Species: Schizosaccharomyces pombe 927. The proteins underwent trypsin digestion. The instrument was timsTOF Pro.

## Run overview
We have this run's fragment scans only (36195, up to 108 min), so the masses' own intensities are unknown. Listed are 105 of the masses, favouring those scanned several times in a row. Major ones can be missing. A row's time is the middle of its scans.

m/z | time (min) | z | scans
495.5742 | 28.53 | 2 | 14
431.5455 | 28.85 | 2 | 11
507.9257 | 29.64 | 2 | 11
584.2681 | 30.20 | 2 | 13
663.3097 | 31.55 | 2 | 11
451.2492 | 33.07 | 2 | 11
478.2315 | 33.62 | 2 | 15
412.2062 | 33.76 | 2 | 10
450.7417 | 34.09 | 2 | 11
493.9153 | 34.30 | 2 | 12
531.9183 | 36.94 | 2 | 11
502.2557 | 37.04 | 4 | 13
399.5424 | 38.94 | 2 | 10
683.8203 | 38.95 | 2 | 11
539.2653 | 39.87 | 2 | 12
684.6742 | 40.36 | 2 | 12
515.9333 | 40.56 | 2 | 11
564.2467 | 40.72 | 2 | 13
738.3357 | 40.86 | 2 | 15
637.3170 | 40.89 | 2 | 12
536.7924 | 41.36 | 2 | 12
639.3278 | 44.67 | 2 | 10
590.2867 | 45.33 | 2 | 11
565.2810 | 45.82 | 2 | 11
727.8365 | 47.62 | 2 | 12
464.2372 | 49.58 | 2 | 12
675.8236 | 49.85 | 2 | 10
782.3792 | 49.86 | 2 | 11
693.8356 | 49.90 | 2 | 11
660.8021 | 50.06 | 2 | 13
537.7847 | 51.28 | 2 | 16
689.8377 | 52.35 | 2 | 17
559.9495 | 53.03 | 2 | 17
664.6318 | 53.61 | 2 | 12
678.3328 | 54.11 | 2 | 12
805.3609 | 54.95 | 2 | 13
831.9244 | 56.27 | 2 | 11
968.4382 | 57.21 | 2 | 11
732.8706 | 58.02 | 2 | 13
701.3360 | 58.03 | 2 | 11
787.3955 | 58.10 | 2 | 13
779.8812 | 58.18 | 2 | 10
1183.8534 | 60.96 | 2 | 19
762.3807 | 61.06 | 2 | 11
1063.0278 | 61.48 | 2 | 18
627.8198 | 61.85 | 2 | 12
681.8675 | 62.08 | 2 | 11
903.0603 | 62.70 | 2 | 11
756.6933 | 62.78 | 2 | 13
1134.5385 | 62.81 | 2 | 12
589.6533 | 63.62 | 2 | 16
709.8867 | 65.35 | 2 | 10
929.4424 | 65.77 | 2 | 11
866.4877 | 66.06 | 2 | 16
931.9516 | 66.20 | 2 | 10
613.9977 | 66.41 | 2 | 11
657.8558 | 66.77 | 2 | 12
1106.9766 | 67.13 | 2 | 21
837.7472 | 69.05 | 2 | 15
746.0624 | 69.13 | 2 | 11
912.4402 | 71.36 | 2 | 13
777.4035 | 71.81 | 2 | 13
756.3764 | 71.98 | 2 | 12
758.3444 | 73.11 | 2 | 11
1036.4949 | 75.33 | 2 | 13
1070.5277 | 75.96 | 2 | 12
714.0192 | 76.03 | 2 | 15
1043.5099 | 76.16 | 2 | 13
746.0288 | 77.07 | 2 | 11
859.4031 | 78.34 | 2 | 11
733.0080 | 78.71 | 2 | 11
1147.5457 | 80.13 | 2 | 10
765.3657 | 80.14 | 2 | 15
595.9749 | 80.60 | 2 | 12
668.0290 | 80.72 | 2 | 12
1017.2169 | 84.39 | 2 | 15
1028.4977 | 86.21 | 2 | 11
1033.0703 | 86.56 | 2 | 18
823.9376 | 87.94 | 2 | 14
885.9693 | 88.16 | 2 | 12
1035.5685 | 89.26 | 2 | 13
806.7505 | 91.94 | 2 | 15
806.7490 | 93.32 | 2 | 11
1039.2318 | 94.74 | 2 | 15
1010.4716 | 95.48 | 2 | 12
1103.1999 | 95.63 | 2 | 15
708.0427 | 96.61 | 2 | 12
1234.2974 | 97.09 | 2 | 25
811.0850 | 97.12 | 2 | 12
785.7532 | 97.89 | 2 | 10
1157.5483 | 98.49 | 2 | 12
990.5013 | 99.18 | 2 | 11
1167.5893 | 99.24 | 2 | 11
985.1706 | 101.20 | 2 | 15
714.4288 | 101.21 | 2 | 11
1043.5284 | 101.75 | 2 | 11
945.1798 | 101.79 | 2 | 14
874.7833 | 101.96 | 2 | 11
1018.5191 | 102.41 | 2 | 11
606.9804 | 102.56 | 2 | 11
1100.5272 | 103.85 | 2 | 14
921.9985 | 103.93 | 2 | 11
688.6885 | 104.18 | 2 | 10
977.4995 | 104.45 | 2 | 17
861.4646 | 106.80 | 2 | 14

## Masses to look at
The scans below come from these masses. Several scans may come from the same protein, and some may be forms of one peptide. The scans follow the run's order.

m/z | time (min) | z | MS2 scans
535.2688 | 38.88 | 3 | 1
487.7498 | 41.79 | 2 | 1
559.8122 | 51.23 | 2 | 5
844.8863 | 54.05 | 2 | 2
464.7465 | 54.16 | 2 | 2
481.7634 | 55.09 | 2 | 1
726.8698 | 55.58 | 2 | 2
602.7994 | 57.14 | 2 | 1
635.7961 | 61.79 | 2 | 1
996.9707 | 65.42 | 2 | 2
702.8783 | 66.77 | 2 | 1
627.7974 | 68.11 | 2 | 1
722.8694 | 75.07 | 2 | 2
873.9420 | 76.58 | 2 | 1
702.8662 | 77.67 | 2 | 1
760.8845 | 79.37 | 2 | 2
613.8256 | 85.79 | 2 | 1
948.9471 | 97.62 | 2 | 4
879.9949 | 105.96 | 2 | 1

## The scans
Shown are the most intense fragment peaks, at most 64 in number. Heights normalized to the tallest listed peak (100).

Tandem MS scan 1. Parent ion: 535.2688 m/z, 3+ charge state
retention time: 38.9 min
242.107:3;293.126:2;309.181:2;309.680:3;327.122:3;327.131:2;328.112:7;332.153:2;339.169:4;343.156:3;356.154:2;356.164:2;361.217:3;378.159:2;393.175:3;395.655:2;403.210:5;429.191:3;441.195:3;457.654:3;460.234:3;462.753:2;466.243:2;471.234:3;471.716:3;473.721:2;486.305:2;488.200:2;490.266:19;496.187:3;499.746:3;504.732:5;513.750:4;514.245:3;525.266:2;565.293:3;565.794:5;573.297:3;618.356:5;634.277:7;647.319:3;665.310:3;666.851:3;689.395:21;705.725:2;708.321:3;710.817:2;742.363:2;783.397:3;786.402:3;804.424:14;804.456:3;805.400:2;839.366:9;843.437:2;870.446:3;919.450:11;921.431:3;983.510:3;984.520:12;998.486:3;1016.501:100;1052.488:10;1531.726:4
Best hit: NGTTTIPDDAKESVR 0.99
Explained peaks:
242.107:3 ?;293.126:2 ?;309.181:2 ?;309.680:3 y5^2;327.122:3 ?;327.131:2 ?;328.112:7 PDD internal;332.153:2 ?;339.169:4 ?;343.156:3 ?;356.154:2 b4-H2O;356.164:2 ?;361.217:3 y3;378.159:2 ?;393.175:3 ?;395.655:2 ?;403.210:5 ?;429.191:3 ?;441.195:3 ?;457.654:3 ?;460.234:3 y8^2;462.753:2 ?;466.243:2 ?;471.234:3 ?;471.716:3 ?;473.721:2 ?;486.305:2 ?;488.200:2 ?;490.266:19 y4;496.187:3 ?;499.746:3 y9-H2O^2;504.732:5 ?;513.750:4 ?;514.245:3 ?;525.266:2 ?;565.293:3 y10^2;565.794:5 ?;573.297:3 ?;618.356:5 y5;634.277:7 ?;647.319:3 ?;665.310:3 ?;666.851:3 ?;689.395:21 y6;705.725:2 ?;708.321:3 ?;710.817:2 ?;742.363:2 ?;783.397:3 ?;786.402:3 y7-H2O;804.424:14 y7;804.456:3 ?;805.400:2 ?;839.366:9 ?;843.437:2 ?;870.446:3 ?;919.450:11 y8;921.431:3 ?;983.510:3 ?;984.520:12 ?;998.486:3 y9-H2O;1016.501:100 y9;1052.488:10 ?;1531.726:4 ?

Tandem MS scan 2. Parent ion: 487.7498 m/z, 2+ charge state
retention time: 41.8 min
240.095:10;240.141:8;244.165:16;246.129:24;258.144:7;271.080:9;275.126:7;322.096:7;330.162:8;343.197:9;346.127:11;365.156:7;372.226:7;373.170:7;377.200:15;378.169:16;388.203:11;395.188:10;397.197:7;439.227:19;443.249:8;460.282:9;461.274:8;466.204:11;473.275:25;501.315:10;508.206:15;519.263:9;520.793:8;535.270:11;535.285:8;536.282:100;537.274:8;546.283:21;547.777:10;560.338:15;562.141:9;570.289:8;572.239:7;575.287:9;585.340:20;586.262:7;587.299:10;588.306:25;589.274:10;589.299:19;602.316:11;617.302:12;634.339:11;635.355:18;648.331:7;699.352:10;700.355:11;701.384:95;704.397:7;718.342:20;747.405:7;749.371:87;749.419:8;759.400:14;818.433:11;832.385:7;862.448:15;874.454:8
Best hit: C[Carbamidomethyl]IIDTQPK 0.99
Explained peaks:
240.095:10 ?;240.141:8 ?;244.165:16 y2;246.129:24 a2;258.144:7 ?;271.080:9 ?;275.126:7 ?;322.096:7 ?;330.162:8 ?;343.197:9 ?;346.127:11 ?;365.156:7 ?;372.226:7 y3;373.170:7 ?;377.200:15 ?;378.169:16 ?;388.203:11 ?;395.188:10 ?;397.197:7 ?;439.227:19 ?;443.249:8 IIDT internal;460.282:9 ?;461.274:8 ?;466.204:11 ?;473.275:25 y4;501.315:10 ?;508.206:15 ?;519.263:9 ?;520.793:8 ?;535.270:11 ?;535.285:8 ?;536.282:100 ?;537.274:8 ?;546.283:21 ?;547.777:10 ?;560.338:15 ?;562.141:9 ?;570.289:8 y5-H2O;572.239:7 ?;575.287:9 ?;585.340:20 ?;586.262:7 ?;587.299:10 ?;588.306:25 y5;589.274:10 ?;589.299:19 ?;602.316:11 ?;617.302:12 ?;634.339:11 ?;635.355:18 ?;648.331:7 ?;699.352:10 ?;700.355:11 ?;701.384:95 y6;704.397:7 ?;718.342:20 ?;747.405:7 ?;749.371:87 ?;749.419:8 ?;759.400:14 ?;818.433:11 ?;832.385:7 ?;862.448:15 ?;874.454:8 ?

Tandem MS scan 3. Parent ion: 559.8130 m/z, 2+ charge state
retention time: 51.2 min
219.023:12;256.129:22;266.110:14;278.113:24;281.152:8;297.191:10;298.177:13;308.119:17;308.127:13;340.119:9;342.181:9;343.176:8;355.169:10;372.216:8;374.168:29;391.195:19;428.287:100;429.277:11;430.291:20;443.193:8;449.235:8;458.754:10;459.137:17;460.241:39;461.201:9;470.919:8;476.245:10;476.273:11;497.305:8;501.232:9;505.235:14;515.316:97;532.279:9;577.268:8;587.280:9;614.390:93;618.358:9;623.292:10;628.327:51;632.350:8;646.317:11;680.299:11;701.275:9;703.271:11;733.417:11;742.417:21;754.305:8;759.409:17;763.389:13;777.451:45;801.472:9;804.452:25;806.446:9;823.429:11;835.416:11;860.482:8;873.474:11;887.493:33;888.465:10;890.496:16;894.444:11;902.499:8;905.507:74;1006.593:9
Best hit: NVQYVSPALK 0.99
Explained peaks:
219.023:12 ?;256.129:22 SPA internal;266.110:14 ?;278.113:24 ?;281.152:8 ?;297.191:10 ?;298.177:13 ?;308.119:17 ?;308.127:13 ?;340.119:9 ?;342.181:9 b3;343.176:8 ?;355.169:10 ?;372.216:8 ?;374.168:29 ?;391.195:19 VQY internal;428.287:100 y4;429.277:11 ?;430.291:20 ?;443.193:8 ?;449.235:8 ?;458.754:10 ?;459.137:17 ?;460.241:39 ?;461.201:9 ?;470.919:8 ?;476.245:10 ?;476.273:11 ?;497.305:8 y5-H2O;501.232:9 ?;505.235:14 b4;515.316:97 y5;532.279:9 ?;577.268:8 ?;587.280:9 b5-NH3;614.390:93 y6;618.358:9 ?;623.292:10 ?;628.327:51 ?;632.350:8 ?;646.317:11 ?;680.299:11 ?;701.275:9 ?;703.271:11 ?;733.417:11 ?;742.417:21 ?;754.305:8 ?;759.409:17 ?;763.389:13 ?;777.451:45 y7;801.472:9 ?;804.452:25 ?;806.446:9 ?;823.429:11 ?;835.416:11 ?;860.482:8 ?;873.474:11 ?;887.493:33 y8-H2O;888.465:10 y8-NH3;890.496:16 ?;894.444:11 ?;902.499:8 ?;905.507:74 y8;1006.593:9 ?

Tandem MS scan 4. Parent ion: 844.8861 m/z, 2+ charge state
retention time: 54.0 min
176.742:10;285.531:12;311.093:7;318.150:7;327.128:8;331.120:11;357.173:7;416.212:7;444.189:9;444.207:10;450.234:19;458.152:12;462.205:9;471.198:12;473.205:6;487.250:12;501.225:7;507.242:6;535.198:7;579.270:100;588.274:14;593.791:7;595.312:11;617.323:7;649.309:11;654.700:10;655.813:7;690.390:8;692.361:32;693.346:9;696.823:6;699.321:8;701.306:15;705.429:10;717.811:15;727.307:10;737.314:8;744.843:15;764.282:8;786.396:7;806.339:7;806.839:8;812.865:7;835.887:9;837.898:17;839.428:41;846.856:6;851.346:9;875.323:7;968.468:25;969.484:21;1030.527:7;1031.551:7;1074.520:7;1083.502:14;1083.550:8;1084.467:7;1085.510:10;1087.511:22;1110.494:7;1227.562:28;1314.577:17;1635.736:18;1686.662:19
Best hit: LSSSSGSDEFLETSSR 0.99
Explained peaks:
176.742:10 ?;285.531:12 ?;311.093:7 ?;318.150:7 ?;327.128:8 ?;331.120:11 ?;357.173:7 b4-H2O;416.212:7 ?;444.189:9 ?;444.207:10 b5-H2O;450.234:19 y4;458.152:12 ?;462.205:9 ?;471.198:12 ?;473.205:6 ?;487.250:12 ?;501.225:7 b6-H2O;507.242:6 ?;535.198:7 ?;579.270:100 y5;588.274:14 ?;593.791:7 ?;595.312:11 ?;617.323:7 ?;649.309:11 ?;654.700:10 ?;655.813:7 ?;690.390:8 ?;692.361:32 y6;693.346:9 ?;696.823:6 ?;699.321:8 ?;701.306:15 y13^2;705.429:10 ?;717.811:15 ?;727.307:10 ?;737.314:8 ?;744.843:15 ?;764.282:8 ?;786.396:7 ?;806.339:7 ?;806.839:8 ?;812.865:7 ?;835.887:9 precursor-H2O^2;837.898:17 ?;839.428:41 y7;846.856:6 ?;851.346:9 ?;875.323:7 ?;968.468:25 y8;969.484:21 ?;1030.527:7 ?;1031.551:7 ?;1074.520:7 ?;1083.502:14 y9;1083.550:8 ?;1084.467:7 ?;1085.510:10 ?;1087.511:22 ?;1110.494:7 b11;1227.562:28 y11;1314.577:17 y12;1635.736:18 ?;1686.662:19 ?

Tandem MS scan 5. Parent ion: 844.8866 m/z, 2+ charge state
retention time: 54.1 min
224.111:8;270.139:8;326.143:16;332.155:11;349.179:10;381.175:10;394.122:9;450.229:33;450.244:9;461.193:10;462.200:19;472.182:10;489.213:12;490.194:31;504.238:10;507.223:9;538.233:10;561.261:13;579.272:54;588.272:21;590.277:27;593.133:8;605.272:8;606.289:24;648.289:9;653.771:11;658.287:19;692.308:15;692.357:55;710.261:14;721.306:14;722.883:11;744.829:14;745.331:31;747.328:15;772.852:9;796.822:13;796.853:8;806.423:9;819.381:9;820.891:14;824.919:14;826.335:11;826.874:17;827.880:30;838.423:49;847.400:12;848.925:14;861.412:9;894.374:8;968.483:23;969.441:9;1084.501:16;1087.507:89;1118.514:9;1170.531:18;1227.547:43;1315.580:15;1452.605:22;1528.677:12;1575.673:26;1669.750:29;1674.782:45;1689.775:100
The same precursor as scan 4 and at about the same time. Shared peaks include that scan's y4, y5, y6, y8 and y11.
Best hit: LSSSSGSDEFLETSSR 0.99
Explained peaks:
224.111:8 ?;270.139:8 ?;326.143:16 ?;332.155:11 y3-NH3;349.179:10 y3;381.175:10 ?;394.122:9 ?;450.229:33 y4;450.244:9 ?;461.193:10 ?;462.200:19 ?;472.182:10 ?;489.213:12 ?;490.194:31 ?;504.238:10 ?;507.223:9 ?;538.233:10 ?;561.261:13 y5-H2O;579.272:54 y5;588.272:21 b7-H2O;590.277:27 ?;593.133:8 ?;605.272:8 y11-H2O^2;606.289:24 ?;648.289:9 ?;653.771:11 ?;658.287:19 ?;692.308:15 y13-H2O^2;692.357:55 y6;710.261:14 ?;721.306:14 b8;722.883:11 ?;744.829:14 y14^2;745.331:31 ?;747.328:15 ?;772.852:9 ?;796.822:13 ?;796.853:8 ?;806.423:9 ?;819.381:9 ?;820.891:14 ?;824.919:14 ?;826.335:11 ?;826.874:17 ?;827.880:30 ?;838.423:49 ?;847.400:12 ?;848.925:14 ?;861.412:9 ?;894.374:8 ?;968.483:23 y8;969.441:9 ?;1084.501:16 ?;1087.507:89 ?;1118.514:9 ?;1170.531:18 y10;1227.547:43 y11;1315.580:15 ?;1452.605:22 ?;1528.677:12 ?;1575.673:26 y15;1669.750:29 ?;1674.782:45 ?;1689.775:100 ?

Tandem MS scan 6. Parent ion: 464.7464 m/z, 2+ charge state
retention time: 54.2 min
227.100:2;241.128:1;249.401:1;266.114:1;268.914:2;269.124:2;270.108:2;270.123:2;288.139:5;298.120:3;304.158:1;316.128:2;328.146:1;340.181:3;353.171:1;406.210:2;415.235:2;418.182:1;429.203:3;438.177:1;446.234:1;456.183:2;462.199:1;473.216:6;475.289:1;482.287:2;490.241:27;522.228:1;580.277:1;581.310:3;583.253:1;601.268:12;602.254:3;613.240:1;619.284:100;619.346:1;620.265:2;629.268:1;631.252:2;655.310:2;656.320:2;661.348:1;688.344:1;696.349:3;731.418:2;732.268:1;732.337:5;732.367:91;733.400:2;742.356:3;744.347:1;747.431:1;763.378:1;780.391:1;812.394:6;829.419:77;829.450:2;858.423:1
Best hit: VPIEWER 0.99
Explained peaks:
227.100:2 ?;241.128:1 ?;249.401:1 ?;266.114:1 ?;268.914:2 ?;269.124:2 ?;270.108:2 ?;270.123:2 ?;288.139:5 ?;298.120:3 EW-H2O internal;304.158:1 y2;316.128:2 EW internal;328.146:1 ?;340.181:3 ?;353.171:1 ?;406.210:2 y6-H2O^2;415.235:2 ?;418.182:1 ?;429.203:3 ?;438.177:1 ?;446.234:1 ?;456.183:2 ?;462.199:1 ?;473.216:6 y3-NH3;475.289:1 ?;482.287:2 ?;490.241:27 y3;522.228:1 ?;580.277:1 ?;581.310:3 ?;583.253:1 ?;601.268:12 y4-H2O;602.254:3 y4-NH3;613.240:1 ?;619.284:100 y4;619.346:1 ?;620.265:2 ?;629.268:1 ?;631.252:2 ?;655.310:2 PIEWE internal;656.320:2 ?;661.348:1 ?;688.344:1 ?;696.349:3 ?;731.418:2 ?;732.268:1 ?;732.337:5 ?;732.367:91 y5;733.400:2 ?;742.356:3 ?;744.347:1 ?;747.431:1 ?;763.378:1 ?;780.391:1 ?;812.394:6 y6-NH3;829.419:77 y6;829.450:2 ?;858.423:1 ?

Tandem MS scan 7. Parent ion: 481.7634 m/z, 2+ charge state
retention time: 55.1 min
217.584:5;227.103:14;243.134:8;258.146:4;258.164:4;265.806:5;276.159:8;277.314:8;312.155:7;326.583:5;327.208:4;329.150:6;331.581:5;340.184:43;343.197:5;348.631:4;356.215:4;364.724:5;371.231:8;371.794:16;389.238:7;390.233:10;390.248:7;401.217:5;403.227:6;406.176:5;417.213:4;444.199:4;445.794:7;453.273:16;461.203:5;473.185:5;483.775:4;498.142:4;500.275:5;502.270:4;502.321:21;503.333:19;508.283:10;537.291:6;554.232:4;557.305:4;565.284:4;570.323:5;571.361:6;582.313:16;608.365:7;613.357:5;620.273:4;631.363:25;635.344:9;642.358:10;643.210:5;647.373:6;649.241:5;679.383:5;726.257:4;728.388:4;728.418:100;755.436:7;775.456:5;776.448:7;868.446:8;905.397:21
Best hit: AYPEILEK 0.99
Explained peaks:
217.584:5 ?;227.103:14 ?;243.134:8 ?;258.146:4 y2-H2O;258.164:4 ?;265.806:5 ?;276.159:8 y2;277.314:8 ?;312.155:7 ?;326.583:5 ?;327.208:4 ?;329.150:6 ?;331.581:5 ?;340.184:43 PEI internal;343.197:5 ?;348.631:4 ?;356.215:4 EIL internal;364.724:5 ?;371.231:8 y3-H2O;371.794:16 ?;389.238:7 y3;390.233:10 ?;390.248:7 ?;401.217:5 ?;403.227:6 ?;406.176:5 ?;417.213:4 ?;444.199:4 ?;445.794:7 ?;453.273:16 PEIL internal;461.203:5 b4;473.185:5 ?;483.775:4 ?;498.142:4 ?;500.275:5 ?;502.270:4 ?;502.321:21 y4;503.333:19 ?;508.283:10 ?;537.291:6 ?;554.232:4 ?;557.305:4 ?;565.284:4 ?;570.323:5 ?;571.361:6 ?;582.313:16 PEILE internal;608.365:7 ?;613.357:5 y5-H2O;620.273:4 ?;631.363:25 y5;635.344:9 ?;642.358:10 ?;643.210:5 ?;647.373:6 ?;649.241:5 ?;679.383:5 ?;726.257:4 ?;728.388:4 ?;728.418:100 y6;755.436:7 ?;775.456:5 ?;776.448:7 ?;868.446:8 ?;905.397:21 ?

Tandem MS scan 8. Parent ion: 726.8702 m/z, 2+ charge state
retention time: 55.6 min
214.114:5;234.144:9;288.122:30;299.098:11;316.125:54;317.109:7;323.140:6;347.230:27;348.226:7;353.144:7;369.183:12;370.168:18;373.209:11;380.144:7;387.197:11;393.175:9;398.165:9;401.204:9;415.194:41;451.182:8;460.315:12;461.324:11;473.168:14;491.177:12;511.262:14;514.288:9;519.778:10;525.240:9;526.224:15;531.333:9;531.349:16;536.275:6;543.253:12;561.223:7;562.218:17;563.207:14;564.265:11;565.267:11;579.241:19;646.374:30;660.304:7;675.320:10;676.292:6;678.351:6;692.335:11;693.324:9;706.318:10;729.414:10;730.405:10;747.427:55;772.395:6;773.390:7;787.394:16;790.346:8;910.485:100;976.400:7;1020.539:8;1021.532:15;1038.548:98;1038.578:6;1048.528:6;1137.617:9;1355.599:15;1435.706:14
Best hit: SNNVQYTDAIISK 0.99
Explained peaks:
214.114:5 ?;234.144:9 y2;288.122:30 ?;299.098:11 b3-NH3;316.125:54 b3;317.109:7 ?;323.140:6 ?;347.230:27 y3;348.226:7 ?;353.144:7 ?;369.183:12 ?;370.168:18 ?;373.209:11 ?;380.144:7 YTD internal;387.197:11 a4;393.175:9 QYT internal;398.165:9 b4-NH3;401.204:9 TDAI internal;415.194:41 b4;451.182:8 YTDA internal;460.315:12 y4;461.324:11 ?;473.168:14 ?;491.177:12 ?;511.262:14 y9-NH3^2;514.288:9 ?;519.778:10 y9^2;525.240:9 b5-H2O;526.224:15 b5-NH3;531.333:9 ?;531.349:16 y5;536.275:6 ?;543.253:12 b5;561.223:7 ?;562.218:17 ?;563.207:14 ?;564.265:11 ?;565.267:11 ?;579.241:19 ?;646.374:30 y6;660.304:7 ?;675.320:10 ?;676.292:6 ?;678.351:6 ?;692.335:11 ?;693.324:9 ?;706.318:10 b6;729.414:10 y7-H2O;730.405:10 y7-NH3;747.427:55 y7;772.395:6 ?;773.390:7 ?;787.394:16 ?;790.346:8 b7-NH3;910.485:100 y8;976.400:7 b9-NH3;1020.539:8 y9-H2O;1021.532:15 y9-NH3;1038.548:98 y9;1038.578:6 ?;1048.528:6 ?;1137.617:9 y10;1355.599:15 ?;1435.706:14 ?

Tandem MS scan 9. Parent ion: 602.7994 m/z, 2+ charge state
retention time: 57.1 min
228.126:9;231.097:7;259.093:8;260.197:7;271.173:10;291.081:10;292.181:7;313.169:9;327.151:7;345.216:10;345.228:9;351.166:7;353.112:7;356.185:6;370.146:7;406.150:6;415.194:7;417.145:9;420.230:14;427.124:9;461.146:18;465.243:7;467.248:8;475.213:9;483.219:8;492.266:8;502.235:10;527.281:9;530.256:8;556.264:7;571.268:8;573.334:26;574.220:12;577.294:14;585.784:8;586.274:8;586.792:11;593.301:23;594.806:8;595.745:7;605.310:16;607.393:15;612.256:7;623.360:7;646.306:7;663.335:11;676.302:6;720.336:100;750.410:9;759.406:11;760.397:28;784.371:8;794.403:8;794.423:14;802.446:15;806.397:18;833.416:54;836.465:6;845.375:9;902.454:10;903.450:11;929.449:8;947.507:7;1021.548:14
Best hit: EEILDNAC[Carbamidomethyl]LK 0.99
Explained peaks:
228.126:9 ?;231.097:7 a2;259.093:8 b2;260.197:7 y2;271.173:10 ?;291.081:10 ?;292.181:7 ?;313.169:9 ?;327.151:7 ?;345.216:10 ?;345.228:9 ?;351.166:7 ?;353.112:7 ?;356.185:6 ?;370.146:7 ?;406.150:6 ?;415.194:7 ?;417.145:9 ?;420.230:14 y3;427.124:9 ?;461.146:18 DNAC[Carbamidomethyl] internal;465.243:7 y8-NH3^2;467.248:8 b4-H2O;475.213:9 ?;483.219:8 ?;492.266:8 ?;502.235:10 ?;527.281:9 ?;530.256:8 ?;556.264:7 ?;571.268:8 ?;573.334:26 ?;574.220:12 ?;577.294:14 ?;585.784:8 ?;586.274:8 ?;586.792:11 ?;593.301:23 ?;594.806:8 ?;595.745:7 ?;605.310:16 y5;607.393:15 ?;612.256:7 ?;623.360:7 ?;646.306:7 ?;663.335:11 ?;676.302:6 ?;720.336:100 y6;750.410:9 ?;759.406:11 ?;760.397:28 ?;784.371:8 ?;794.403:8 ?;794.423:14 ?;802.446:15 ?;806.397:18 ?;833.416:54 y7;836.465:6 ?;845.375:9 ?;902.454:10 ?;903.450:11 ?;929.449:8 ?;947.507:7 ?;1021.548:14 ?

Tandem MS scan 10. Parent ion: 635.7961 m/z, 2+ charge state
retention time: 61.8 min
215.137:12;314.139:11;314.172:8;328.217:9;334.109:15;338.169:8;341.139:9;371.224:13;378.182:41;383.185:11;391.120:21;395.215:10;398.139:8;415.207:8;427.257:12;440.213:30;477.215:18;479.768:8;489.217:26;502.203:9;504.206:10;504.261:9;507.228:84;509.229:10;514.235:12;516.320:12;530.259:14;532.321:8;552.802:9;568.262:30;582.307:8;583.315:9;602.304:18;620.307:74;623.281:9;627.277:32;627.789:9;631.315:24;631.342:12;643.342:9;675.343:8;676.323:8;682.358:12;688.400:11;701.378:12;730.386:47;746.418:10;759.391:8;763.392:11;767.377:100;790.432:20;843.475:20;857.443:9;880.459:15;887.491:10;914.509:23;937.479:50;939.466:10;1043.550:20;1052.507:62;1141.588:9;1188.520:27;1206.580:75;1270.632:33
Best hit: M[Oxidation]ADGLFLEC[Carbamidomethyl]AK 0.99
Explained peaks:
215.137:12 ?;314.139:11 ?;314.172:8 ?;328.217:9 ?;334.109:15 b3;338.169:8 ?;341.139:9 ?;371.224:13 ?;378.182:41 y3;383.185:11 ?;391.120:21 b4;395.215:10 ?;398.139:8 ?;415.207:8 ?;427.257:12 ?;440.213:30 b5-CH4SO;477.215:18 ?;479.768:8 ?;489.217:26 y4-H2O;502.203:9 ?;504.206:10 b5;504.261:9 ?;507.228:84 y4;509.229:10 ?;514.235:12 ?;516.320:12 ?;530.259:14 ?;532.321:8 ?;552.802:9 ?;568.262:30 ?;582.307:8 ?;583.315:9 ?;602.304:18 y5-H2O;620.307:74 y5;623.281:9 ?;627.277:32 precursor-NH3^2;627.789:9 ?;631.315:24 ?;631.342:12 ?;643.342:9 ?;675.343:8 ?;676.323:8 ?;682.358:12 ?;688.400:11 ?;701.378:12 ?;730.386:47 ?;746.418:10 ?;759.391:8 ?;763.392:11 ?;767.377:100 y6;790.432:20 ?;843.475:20 ?;857.443:9 ?;880.459:15 y7;887.491:10 ?;914.509:23 ?;937.479:50 y8;939.466:10 ?;1043.550:20 ?;1052.507:62 y9;1141.588:9 ?;1188.520:27 ?;1206.580:75 ?;1270.632:33 ?

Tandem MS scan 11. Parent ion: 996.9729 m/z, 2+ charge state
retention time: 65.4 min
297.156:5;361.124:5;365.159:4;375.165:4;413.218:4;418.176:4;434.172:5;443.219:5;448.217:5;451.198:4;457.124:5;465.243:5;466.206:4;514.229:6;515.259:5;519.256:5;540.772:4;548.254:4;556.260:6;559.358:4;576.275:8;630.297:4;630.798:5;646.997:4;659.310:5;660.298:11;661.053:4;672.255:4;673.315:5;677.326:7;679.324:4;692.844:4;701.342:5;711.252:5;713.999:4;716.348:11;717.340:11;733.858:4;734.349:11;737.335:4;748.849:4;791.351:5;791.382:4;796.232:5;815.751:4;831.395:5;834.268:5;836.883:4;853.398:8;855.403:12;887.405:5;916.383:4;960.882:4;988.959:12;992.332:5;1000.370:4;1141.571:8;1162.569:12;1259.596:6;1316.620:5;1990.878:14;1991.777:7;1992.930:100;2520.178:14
Best hit: GNLQYTGPPPDYDEAIRS 0.90
Explained peaks:
297.156:5 ?;361.124:5 ?;365.159:4 ?;375.165:4 ?;413.218:4 b4;418.176:4 ?;434.172:5 ?;443.219:5 ?;448.217:5 ?;451.198:4 ?;457.124:5 ?;465.243:5 ?;466.206:4 ?;514.229:6 ?;515.259:5 ?;519.256:5 ?;540.772:4 ?;548.254:4 ?;556.260:6 ?;559.358:4 ?;576.275:8 b5;630.297:4 y11^2;630.798:5 y11^2 isotope;646.997:4 ?;659.310:5 b6-H2O;660.298:11 b6-NH3;661.053:4 ?;672.255:4 ?;673.315:5 y6-NH3;677.326:7 b6;679.324:4 ?;692.844:4 ?;701.342:5 ?;711.252:5 ?;713.999:4 ?;716.348:11 b7-H2O;717.340:11 ?;733.858:4 ?;734.349:11 b7;737.335:4 ?;748.849:4 ?;791.351:5 ?;791.382:4 ?;796.232:5 ?;815.751:4 ?;831.395:5 b8;834.268:5 ?;836.883:4 ?;853.398:8 y7;855.403:12 ?;887.405:5 ?;916.383:4 ?;960.882:4 ?;988.959:12 ?;992.332:5 ?;1000.370:4 ?;1141.571:8 ?;1162.569:12 ?;1259.596:6 y11;1316.620:5 y12;1990.878:14 ?;1991.777:7 ?;1992.930:100 precursor;2520.178:14 ?

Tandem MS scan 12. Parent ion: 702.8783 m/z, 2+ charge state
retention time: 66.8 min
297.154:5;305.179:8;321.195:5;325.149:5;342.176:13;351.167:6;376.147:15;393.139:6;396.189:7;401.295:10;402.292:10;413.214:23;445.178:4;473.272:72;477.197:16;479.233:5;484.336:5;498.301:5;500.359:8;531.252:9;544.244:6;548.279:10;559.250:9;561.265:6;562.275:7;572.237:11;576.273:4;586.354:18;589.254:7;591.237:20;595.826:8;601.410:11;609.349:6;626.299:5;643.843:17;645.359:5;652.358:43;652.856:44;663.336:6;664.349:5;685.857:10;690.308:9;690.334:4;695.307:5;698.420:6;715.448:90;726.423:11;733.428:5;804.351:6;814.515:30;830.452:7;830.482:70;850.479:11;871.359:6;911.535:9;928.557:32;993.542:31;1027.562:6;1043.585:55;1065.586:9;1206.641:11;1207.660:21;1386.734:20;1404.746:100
Best hit: TPYDNVNTVLIR 0.99
Explained peaks:
297.154:5 ?;305.179:8 ?;321.195:5 ?;325.149:5 ?;342.176:13 ?;351.167:6 ?;376.147:15 PYD internal;393.139:6 YDN internal;396.189:7 ?;401.295:10 ?;402.292:10 ?;413.214:23 ?;445.178:4 ?;473.272:72 ?;477.197:16 b4;479.233:5 ?;484.336:5 ?;498.301:5 ?;500.359:8 y4;531.252:9 ?;544.244:6 ?;548.279:10 ?;559.250:9 ?;561.265:6 ?;562.275:7 ?;572.237:11 ?;576.273:4 ?;586.354:18 ?;589.254:7 ?;591.237:20 b5;595.826:8 ?;601.410:11 y5;609.349:6 ?;626.299:5 ?;643.843:17 y11-NH3^2;645.359:5 ?;652.358:43 y11^2;652.856:44 y11^2 isotope;663.336:6 ?;664.349:5 ?;685.857:10 ?;690.308:9 b6;690.334:4 ?;695.307:5 ?;698.420:6 y6-NH3;715.448:90 y6;726.423:11 ?;733.428:5 ?;804.351:6 b7;814.515:30 y7;830.452:7 ?;830.482:70 ?;850.479:11 ?;871.359:6 ?;911.535:9 y8-NH3;928.557:32 y8;993.542:31 ?;1027.562:6 ?;1043.585:55 y9;1065.586:9 ?;1206.641:11 y10;1207.660:21 ?;1386.734:20 ?;1404.746:100 precursor
Apparently also in the isolation window: VNQAYPFLPATGK, 2+, precursor 703.38. Ions: 342.176 b3, 413.214 b4, 473.272 y5, 576.273 b5, 586.354 y6, 733.428 y7, 830.482 y8, 993.542 y9

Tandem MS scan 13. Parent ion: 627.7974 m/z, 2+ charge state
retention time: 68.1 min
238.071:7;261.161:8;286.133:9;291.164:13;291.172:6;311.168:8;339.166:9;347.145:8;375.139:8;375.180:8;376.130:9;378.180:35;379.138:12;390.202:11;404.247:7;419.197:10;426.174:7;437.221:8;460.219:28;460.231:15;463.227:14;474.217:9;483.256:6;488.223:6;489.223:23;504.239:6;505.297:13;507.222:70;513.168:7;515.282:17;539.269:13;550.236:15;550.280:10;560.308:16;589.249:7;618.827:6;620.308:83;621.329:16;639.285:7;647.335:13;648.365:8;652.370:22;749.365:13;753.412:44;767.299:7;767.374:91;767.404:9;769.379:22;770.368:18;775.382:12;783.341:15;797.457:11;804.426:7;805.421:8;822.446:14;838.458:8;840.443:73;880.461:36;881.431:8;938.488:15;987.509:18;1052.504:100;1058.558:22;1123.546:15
Relative to scan 10, the neutral mass is about 16.00 Da lighter. The peaks in common include scan 10's y3, y4, y5, y6, y7 and y9.
Best hit: MADGLFLEC[Carbamidomethyl]AK 0.99
Explained peaks:
238.071:7 ?;261.161:8 LF internal;286.133:9 ?;291.164:13 ?;291.172:6 ?;311.168:8 ?;339.166:9 ?;347.145:8 ?;375.139:8 b4;375.180:8 y6-H2O^2;376.130:9 ?;378.180:35 y3;379.138:12 ?;390.202:11 FLE internal;404.247:7 ?;419.197:10 ?;426.174:7 ?;437.221:8 ?;460.219:28 ?;460.231:15 y8-H2O^2;463.227:14 ?;474.217:9 ?;483.256:6 ?;488.223:6 b5;489.223:23 ?;504.239:6 ?;505.297:13 ?;507.222:70 y4;513.168:7 ?;515.282:17 ?;539.269:13 ?;550.236:15 FLEC[Carbamidomethyl] internal;550.280:10 ?;560.308:16 ?;589.249:7 ?;618.827:6 ?;620.308:83 y5;621.329:16 ?;639.285:7 ?;647.335:13 ?;648.365:8 ?;652.370:22 ?;749.365:13 y6-H2O;753.412:44 ?;767.299:7 ?;767.374:91 y6;767.404:9 ?;769.379:22 ?;770.368:18 ?;775.382:12 ?;783.341:15 ?;797.457:11 ?;804.426:7 ?;805.421:8 ?;822.446:14 ?;838.458:8 ?;840.443:73 ?;880.461:36 y7;881.431:8 ?;938.488:15 ?;987.509:18 ?;1052.504:100 y9;1058.558:22 ?;1123.546:15 y10

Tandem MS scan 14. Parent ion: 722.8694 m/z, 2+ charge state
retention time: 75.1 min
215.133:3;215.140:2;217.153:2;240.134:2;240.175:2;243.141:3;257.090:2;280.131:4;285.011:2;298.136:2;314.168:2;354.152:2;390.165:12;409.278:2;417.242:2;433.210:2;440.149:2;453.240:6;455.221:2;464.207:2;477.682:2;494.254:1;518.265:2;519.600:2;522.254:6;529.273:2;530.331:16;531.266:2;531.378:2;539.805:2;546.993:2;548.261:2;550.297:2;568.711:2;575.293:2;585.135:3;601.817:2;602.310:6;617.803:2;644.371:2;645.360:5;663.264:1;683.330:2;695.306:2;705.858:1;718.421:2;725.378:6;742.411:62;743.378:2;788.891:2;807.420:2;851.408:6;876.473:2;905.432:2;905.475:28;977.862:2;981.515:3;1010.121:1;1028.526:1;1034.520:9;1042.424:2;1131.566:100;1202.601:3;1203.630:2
Best hit: ELAPEYPDIELR 0.99
Explained peaks:
215.133:3 ?;215.140:2 a2;217.153:2 ?;240.134:2 ?;240.175:2 ?;243.141:3 ?;257.090:2 ?;280.131:4 ?;285.011:2 ?;298.136:2 ?;314.168:2 b3;354.152:2 ?;390.165:12 PEY internal;409.278:2 ?;417.242:2 y3;433.210:2 ?;440.149:2 ?;453.240:6 y7^2;455.221:2 ?;464.207:2 ?;477.682:2 ?;494.254:1 ?;518.265:2 ?;519.600:2 ?;522.254:6 b5-H2O;529.273:2 ?;530.331:16 y4;531.266:2 ?;531.378:2 ?;539.805:2 ?;546.993:2 ?;548.261:2 ?;550.297:2 ?;568.711:2 ?;575.293:2 ?;585.135:3 ?;601.817:2 y10^2;602.310:6 ?;617.803:2 ?;644.371:2 ?;645.360:5 y5;663.264:1 ?;683.330:2 ?;695.306:2 ?;705.858:1 ?;718.421:2 ?;725.378:6 y6-NH3;742.411:62 y6;743.378:2 ?;788.891:2 ?;807.420:2 ?;851.408:6 ?;876.473:2 ?;905.432:2 ?;905.475:28 y7;977.862:2 ?;981.515:3 ?;1010.121:1 ?;1028.526:1 ?;1034.520:9 y8;1042.424:2 ?;1131.566:100 y9;1202.601:3 y10;1203.630:2 ?

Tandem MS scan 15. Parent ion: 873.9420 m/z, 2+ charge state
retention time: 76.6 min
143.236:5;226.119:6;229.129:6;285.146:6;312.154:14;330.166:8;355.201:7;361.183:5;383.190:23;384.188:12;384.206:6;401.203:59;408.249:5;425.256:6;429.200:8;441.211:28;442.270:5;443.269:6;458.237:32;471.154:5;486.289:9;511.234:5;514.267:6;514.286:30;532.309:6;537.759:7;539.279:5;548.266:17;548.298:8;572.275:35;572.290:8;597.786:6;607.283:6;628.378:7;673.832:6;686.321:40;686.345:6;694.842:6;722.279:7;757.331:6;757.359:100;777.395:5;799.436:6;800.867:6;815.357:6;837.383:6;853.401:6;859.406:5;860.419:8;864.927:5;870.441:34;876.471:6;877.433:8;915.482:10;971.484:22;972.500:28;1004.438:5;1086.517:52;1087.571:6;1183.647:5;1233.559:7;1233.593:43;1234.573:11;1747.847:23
Best hit: IESAIFDTLANNPDAR 0.99
Explained peaks:
143.236:5 ?;226.119:6 ?;229.129:6 y2-NH3;285.146:6 ?;312.154:14 b3-H2O;330.166:8 b3;355.201:7 ?;361.183:5 y3;383.190:23 b4-H2O;384.188:12 ?;384.206:6 ?;401.203:59 b4;408.249:5 ?;425.256:6 ?;429.200:8 ?;441.211:28 y4-NH3;442.270:5 ?;443.269:6 ?;458.237:32 y4;471.154:5 ?;486.289:9 a5;511.234:5 ?;514.267:6 ?;514.286:30 b5;532.309:6 ?;537.759:7 ?;539.279:5 ?;548.266:17 ?;548.298:8 ?;572.275:35 y5;572.290:8 ?;597.786:6 ?;607.283:6 ?;628.378:7 ?;673.832:6 y12^2;686.321:40 y6;686.345:6 ?;694.842:6 ?;722.279:7 ?;757.331:6 ?;757.359:100 y7;777.395:5 ?;799.436:6 ?;800.867:6 ?;815.357:6 ?;837.383:6 ?;853.401:6 ?;859.406:5 ?;860.419:8 ?;864.927:5 precursor-H2O^2;870.441:34 y8;876.471:6 ?;877.433:8 b8;915.482:10 ?;971.484:22 y9;972.500:28 b9-H2O;1004.438:5 ?;1086.517:52 y10;1087.571:6 ?;1183.647:5 ?;1233.559:7 ?;1233.593:43 y11;1234.573:11 ?;1747.847:23 ?

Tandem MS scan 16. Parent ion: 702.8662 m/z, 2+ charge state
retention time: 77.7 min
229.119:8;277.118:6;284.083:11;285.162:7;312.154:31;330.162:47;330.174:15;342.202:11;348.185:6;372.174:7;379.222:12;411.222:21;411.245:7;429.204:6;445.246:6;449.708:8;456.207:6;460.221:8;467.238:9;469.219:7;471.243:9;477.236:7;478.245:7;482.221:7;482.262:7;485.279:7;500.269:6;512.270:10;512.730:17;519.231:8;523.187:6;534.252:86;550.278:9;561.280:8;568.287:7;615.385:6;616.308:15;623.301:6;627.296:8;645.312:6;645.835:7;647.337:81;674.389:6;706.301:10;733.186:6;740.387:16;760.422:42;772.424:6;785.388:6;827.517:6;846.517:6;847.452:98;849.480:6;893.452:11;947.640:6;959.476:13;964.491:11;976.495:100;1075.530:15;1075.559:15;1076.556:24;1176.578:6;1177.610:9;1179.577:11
Best hit: DLTVESIIGESNK 0.99
Explained peaks:
229.119:8 b2;277.118:6 ?;284.083:11 ?;285.162:7 ?;312.154:31 b3-H2O;330.162:47 b3;330.174:15 y3-H2O;342.202:11 ?;348.185:6 y3;372.174:7 ?;379.222:12 ?;411.222:21 b4-H2O;411.245:7 ?;429.204:6 ?;445.246:6 ?;449.708:8 ?;456.207:6 ?;460.221:8 ?;467.238:9 ?;469.219:7 ?;471.243:9 ?;477.236:7 y4;478.245:7 ?;482.221:7 ?;482.262:7 ?;485.279:7 ?;500.269:6 ?;512.270:10 ?;512.730:17 ?;519.231:8 ?;523.187:6 ?;534.252:86 y5;550.278:9 ?;561.280:8 ?;568.287:7 ?;615.385:6 ?;616.308:15 ?;623.301:6 ?;627.296:8 b6-H2O;645.312:6 b6;645.835:7 ?;647.337:81 y6;674.389:6 ?;706.301:10 ?;733.186:6 ?;740.387:16 b7-H2O;760.422:42 y7;772.424:6 ?;785.388:6 ?;827.517:6 ?;846.517:6 ?;847.452:98 y8;849.480:6 ?;893.452:11 ?;947.640:6 ?;959.476:13 y9-NH3;964.491:11 ?;976.495:100 y9;1075.530:15 ?;1075.559:15 y10;1076.556:24 ?;1176.578:6 ?;1177.610:9 ?;1179.577:11 ?

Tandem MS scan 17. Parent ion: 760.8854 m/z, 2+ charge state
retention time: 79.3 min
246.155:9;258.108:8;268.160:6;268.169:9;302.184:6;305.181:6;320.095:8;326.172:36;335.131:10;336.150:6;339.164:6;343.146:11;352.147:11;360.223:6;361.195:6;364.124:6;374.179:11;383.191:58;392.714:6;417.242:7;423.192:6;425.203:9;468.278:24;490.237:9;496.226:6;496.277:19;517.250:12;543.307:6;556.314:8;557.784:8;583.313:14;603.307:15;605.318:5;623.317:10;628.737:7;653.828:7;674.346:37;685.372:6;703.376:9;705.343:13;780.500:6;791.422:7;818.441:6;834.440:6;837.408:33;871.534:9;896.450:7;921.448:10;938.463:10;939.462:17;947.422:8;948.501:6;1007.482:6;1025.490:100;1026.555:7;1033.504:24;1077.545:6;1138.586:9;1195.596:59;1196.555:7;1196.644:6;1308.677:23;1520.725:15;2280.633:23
Best hit: DPLGLSTYAIEDAR 0.99
Explained peaks:
246.155:9 y2;258.108:8 ?;268.160:6 ?;268.169:9 ?;302.184:6 ?;305.181:6 ?;320.095:8 ?;326.172:36 b3;335.131:10 ?;336.150:6 ?;339.164:6 ?;343.146:11 ?;352.147:11 STY internal;360.223:6 ?;361.195:6 ?;364.124:6 ?;374.179:11 ?;383.191:58 b4;392.714:6 ?;417.242:7 ?;423.192:6 ?;425.203:9 ?;468.278:24 ?;490.237:9 ?;496.226:6 ?;496.277:19 b5;517.250:12 ?;543.307:6 ?;556.314:8 ?;557.784:8 ?;583.313:14 b6;603.307:15 y5;605.318:5 ?;623.317:10 ?;628.737:7 ?;653.828:7 ?;674.346:37 y6;685.372:6 ?;703.376:9 y13^2;705.343:13 ?;780.500:6 ?;791.422:7 ?;818.441:6 ?;834.440:6 ?;837.408:33 y7;871.534:9 ?;896.450:7 ?;921.448:10 y8-NH3;938.463:10 y8;939.462:17 ?;947.422:8 ?;948.501:6 ?;1007.482:6 y9-H2O;1025.490:100 y9;1026.555:7 ?;1033.504:24 ?;1077.545:6 ?;1138.586:9 y10;1195.596:59 y11;1196.555:7 ?;1196.644:6 ?;1308.677:23 y12;1520.725:15 ?;2280.633:23 ?

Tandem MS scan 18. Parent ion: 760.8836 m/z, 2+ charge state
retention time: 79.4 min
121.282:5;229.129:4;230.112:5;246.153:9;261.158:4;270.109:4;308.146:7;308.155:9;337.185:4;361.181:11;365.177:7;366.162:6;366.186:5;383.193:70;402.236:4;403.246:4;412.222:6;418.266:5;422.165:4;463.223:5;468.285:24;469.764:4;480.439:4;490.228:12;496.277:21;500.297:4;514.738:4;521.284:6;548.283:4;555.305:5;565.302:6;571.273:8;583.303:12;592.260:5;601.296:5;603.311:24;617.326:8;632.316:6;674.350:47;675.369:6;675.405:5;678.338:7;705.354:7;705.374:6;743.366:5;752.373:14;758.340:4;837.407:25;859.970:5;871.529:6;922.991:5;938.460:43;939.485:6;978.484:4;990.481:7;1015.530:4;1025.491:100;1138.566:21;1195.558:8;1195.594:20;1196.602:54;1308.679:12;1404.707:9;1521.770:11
Same precursor as scan 17 and at about the same time. Recurring here: that scan's y5, y6, y7, y8, y9, y10, y11 and y12.
Best hit: DPLGLSTYAIEDAR 0.99
Explained peaks:
121.282:5 ?;229.129:4 y2-NH3;230.112:5 ?;246.153:9 y2;261.158:4 ?;270.109:4 ?;308.146:7 ?;308.155:9 b3-H2O;337.185:4 ?;361.181:11 y3;365.177:7 b4-H2O;366.162:6 ?;366.186:5 ?;383.193:70 b4;402.236:4 ?;403.246:4 ?;412.222:6 ?;418.266:5 ?;422.165:4 ?;463.223:5 ?;468.285:24 a5;469.764:4 ?;480.439:4 ?;490.228:12 y4;496.277:21 b5;500.297:4 ?;514.738:4 ?;521.284:6 ?;548.283:4 ?;555.305:5 ?;565.302:6 b6-H2O;571.273:8 ?;583.303:12 b6;592.260:5 ?;601.296:5 ?;603.311:24 y5;617.326:8 ?;632.316:6 ?;674.350:47 y6;675.369:6 ?;675.405:5 ?;678.338:7 ?;705.354:7 ?;705.374:6 ?;743.366:5 ?;752.373:14 precursor-NH3^2;758.340:4 ?;837.407:25 y7;859.970:5 ?;871.529:6 ?;922.991:5 ?;938.460:43 y8;939.485:6 ?;978.484:4 ?;990.481:7 ?;1015.530:4 ?;1025.491:100 y9;1138.566:21 y10;1195.558:8 ?;1195.594:20 y11;1196.602:54 ?;1308.679:12 y12;1404.707:9 ?;1521.770:11 ?

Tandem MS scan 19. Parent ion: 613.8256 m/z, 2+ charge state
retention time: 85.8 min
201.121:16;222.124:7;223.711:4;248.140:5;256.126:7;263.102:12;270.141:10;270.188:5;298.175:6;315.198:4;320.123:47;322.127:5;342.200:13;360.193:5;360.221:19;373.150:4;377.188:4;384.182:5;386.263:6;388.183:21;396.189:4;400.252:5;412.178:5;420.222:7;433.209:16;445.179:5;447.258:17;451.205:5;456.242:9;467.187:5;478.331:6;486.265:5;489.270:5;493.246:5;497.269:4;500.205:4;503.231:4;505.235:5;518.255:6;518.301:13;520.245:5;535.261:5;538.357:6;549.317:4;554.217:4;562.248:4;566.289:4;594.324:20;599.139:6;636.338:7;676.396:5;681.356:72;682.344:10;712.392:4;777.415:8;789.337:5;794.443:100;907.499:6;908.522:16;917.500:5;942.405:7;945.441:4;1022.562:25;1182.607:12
Best hit: GFDILSFSNVK 0.99
Explained peaks:
201.121:16 ?;222.124:7 ?;223.711:4 ?;248.140:5 ?;256.126:7 ?;263.102:12 FD internal;270.141:10 ?;270.188:5 ?;298.175:6 ?;315.198:4 ?;320.123:47 b3;322.127:5 ?;342.200:13 DIL internal;360.193:5 ?;360.221:19 y3;373.150:4 ?;377.188:4 ?;384.182:5 ?;386.263:6 ?;388.183:21 ?;396.189:4 ?;400.252:5 ?;412.178:5 ?;420.222:7 ?;433.209:16 b4;445.179:5 ?;447.258:17 y4;451.205:5 ?;456.242:9 ?;467.187:5 ?;478.331:6 ?;486.265:5 ?;489.270:5 FDIL internal;493.246:5 ?;497.269:4 ?;500.205:4 ?;503.231:4 ?;505.235:5 ?;518.255:6 ?;518.301:13 ?;520.245:5 ?;535.261:5 ?;538.357:6 ?;549.317:4 ?;554.217:4 ?;562.248:4 ?;566.289:4 ?;594.324:20 y5;599.139:6 ?;636.338:7 ?;676.396:5 ?;681.356:72 y6;682.344:10 ?;712.392:4 ?;777.415:8 y7-NH3;789.337:5 ?;794.443:100 y7;907.499:6 ?;908.522:16 ?;917.500:5 ?;942.405:7 ?;945.441:4 ?;1022.562:25 y9;1182.607:12 ?

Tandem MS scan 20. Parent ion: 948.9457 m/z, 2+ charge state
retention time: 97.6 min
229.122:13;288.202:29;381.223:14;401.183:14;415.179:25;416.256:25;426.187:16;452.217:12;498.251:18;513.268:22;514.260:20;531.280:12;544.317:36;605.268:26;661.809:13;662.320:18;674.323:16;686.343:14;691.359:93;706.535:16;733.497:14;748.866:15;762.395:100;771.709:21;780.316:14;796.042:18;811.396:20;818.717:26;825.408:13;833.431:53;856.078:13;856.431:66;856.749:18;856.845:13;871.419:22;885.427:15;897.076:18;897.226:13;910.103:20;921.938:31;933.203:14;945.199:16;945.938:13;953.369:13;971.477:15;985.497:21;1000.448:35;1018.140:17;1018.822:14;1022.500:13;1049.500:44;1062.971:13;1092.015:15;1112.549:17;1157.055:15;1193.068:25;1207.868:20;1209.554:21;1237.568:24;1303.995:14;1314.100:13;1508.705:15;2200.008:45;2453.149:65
Best hit: unknown

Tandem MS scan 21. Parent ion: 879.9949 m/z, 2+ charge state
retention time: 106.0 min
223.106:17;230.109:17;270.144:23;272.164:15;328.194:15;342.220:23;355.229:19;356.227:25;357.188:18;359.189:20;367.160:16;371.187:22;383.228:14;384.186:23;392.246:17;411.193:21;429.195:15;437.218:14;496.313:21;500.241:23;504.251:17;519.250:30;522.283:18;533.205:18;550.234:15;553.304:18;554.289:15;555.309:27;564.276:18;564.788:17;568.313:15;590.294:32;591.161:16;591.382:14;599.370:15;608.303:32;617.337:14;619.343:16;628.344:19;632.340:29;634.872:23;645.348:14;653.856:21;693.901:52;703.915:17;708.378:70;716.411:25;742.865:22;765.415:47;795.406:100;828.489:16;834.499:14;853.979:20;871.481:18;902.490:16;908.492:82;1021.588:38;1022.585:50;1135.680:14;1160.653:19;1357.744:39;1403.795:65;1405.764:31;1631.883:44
Best hit: GLANPTALLLSSVMMLK 0.90
Explained peaks:
223.106:17 ?;230.109:17 ?;270.144:23 PTA internal;272.164:15 ?;328.194:15 ?;342.220:23 ?;355.229:19 ?;356.227:25 ?;357.188:18 ?;359.189:20 ?;367.160:16 ?;371.187:22 ?;383.228:14 PTAL internal;384.186:23 ANPT internal;392.246:17 ?;411.193:21 ?;429.195:15 ?;437.218:14 ?;496.313:21 PTALL internal;500.241:23 ?;504.251:17 ?;519.250:30 ?;522.283:18 y4;533.205:18 ?;550.234:15 ?;553.304:18 ?;554.289:15 b6;555.309:27 ?;564.276:18 ?;564.788:17 ?;568.313:15 ?;590.294:32 ?;591.161:16 ?;591.382:14 ?;599.370:15 ?;608.303:32 b7-NH3;617.337:14 ?;619.343:16 ?;628.344:19 ?;632.340:29 ?;634.872:23 ?;645.348:14 ?;653.856:21 ?;693.901:52 ?;703.915:17 ?;708.378:70 y6;716.411:25 ?;742.865:22 ?;765.415:47 ?;795.406:100 y7;828.489:16 ?;834.499:14 ?;853.979:20 ?;871.481:18 precursor-NH3^2;902.490:16 ?;908.492:82 y8;1021.588:38 y9;1022.585:50 ?;1135.680:14 ?;1160.653:19 ?;1357.744:39 ?;1403.795:65 y13;1405.764:31 ?;1631.883:44 ?

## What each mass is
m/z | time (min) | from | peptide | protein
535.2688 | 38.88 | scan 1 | NGTTTIPDDAKESVR | idh2
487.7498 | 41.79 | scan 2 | C[Carbamidomethyl]IIDTQPK | SPAC24H6.13
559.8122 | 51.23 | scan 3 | NVQYVSPALK | SPAC24H6.13
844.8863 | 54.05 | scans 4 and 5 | LSSSSGSDEFLETSSR | SPAC24H6.13
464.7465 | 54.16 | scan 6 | VPIEWER | idh2
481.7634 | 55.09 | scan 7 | AYPEILEK | SPAC24H6.13
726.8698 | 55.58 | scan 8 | SNNVQYTDAIISK | idh2
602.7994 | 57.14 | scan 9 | EEILDNAC[Carbamidomethyl]LK | idh2
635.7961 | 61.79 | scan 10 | M[Oxidation]ADGLFLEC[Carbamidomethyl]AK | idh2
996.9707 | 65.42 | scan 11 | GNLQYTGPPPDYDEAIRS | SPAC24H6.13
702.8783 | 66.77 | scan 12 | TPYDNVNTVLIR | idh2
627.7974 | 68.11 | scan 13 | MADGLFLEC[Carbamidomethyl]AK | idh2
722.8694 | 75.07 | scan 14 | ELAPEYPDIELR | idh2
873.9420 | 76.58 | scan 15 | IESAIFDTLANNPDAR | idh2
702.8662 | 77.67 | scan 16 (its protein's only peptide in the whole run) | DLTVESIIGESNK | mdm12 (rests on one peptide)
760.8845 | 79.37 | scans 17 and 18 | DPLGLSTYAIEDAR | SPAC24H6.13
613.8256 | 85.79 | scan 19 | GFDILSFSNVK | SPAC24H6.13
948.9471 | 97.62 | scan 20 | no label | -
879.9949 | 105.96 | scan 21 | GLANPTALLLSSVMMLK | idh2

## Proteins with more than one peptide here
- Scans 1, 6, 8, 9, 10, 12, 13, 14, 15 and 21: 9 peptides of Isocitrate dehydrogenase [NAD] subunit 2, mitochondrial (idh2, Q9USP8). These scans cover residues 74-80, 89-103, 149-160, 220-252, 315-331, 342-357 and 365-377 of its 379 residues.
- Scans 2, 3, 4, 5, 7, 11, 17, 18 and 19: 7 peptides of Uncharacterized membrane protein C24H6.13 (SPAC24H6.13, Q09766). These scans cover residues 45-52, 124-134, 715-738, 805-814, 825-838 and 854-871 of its 871 residues.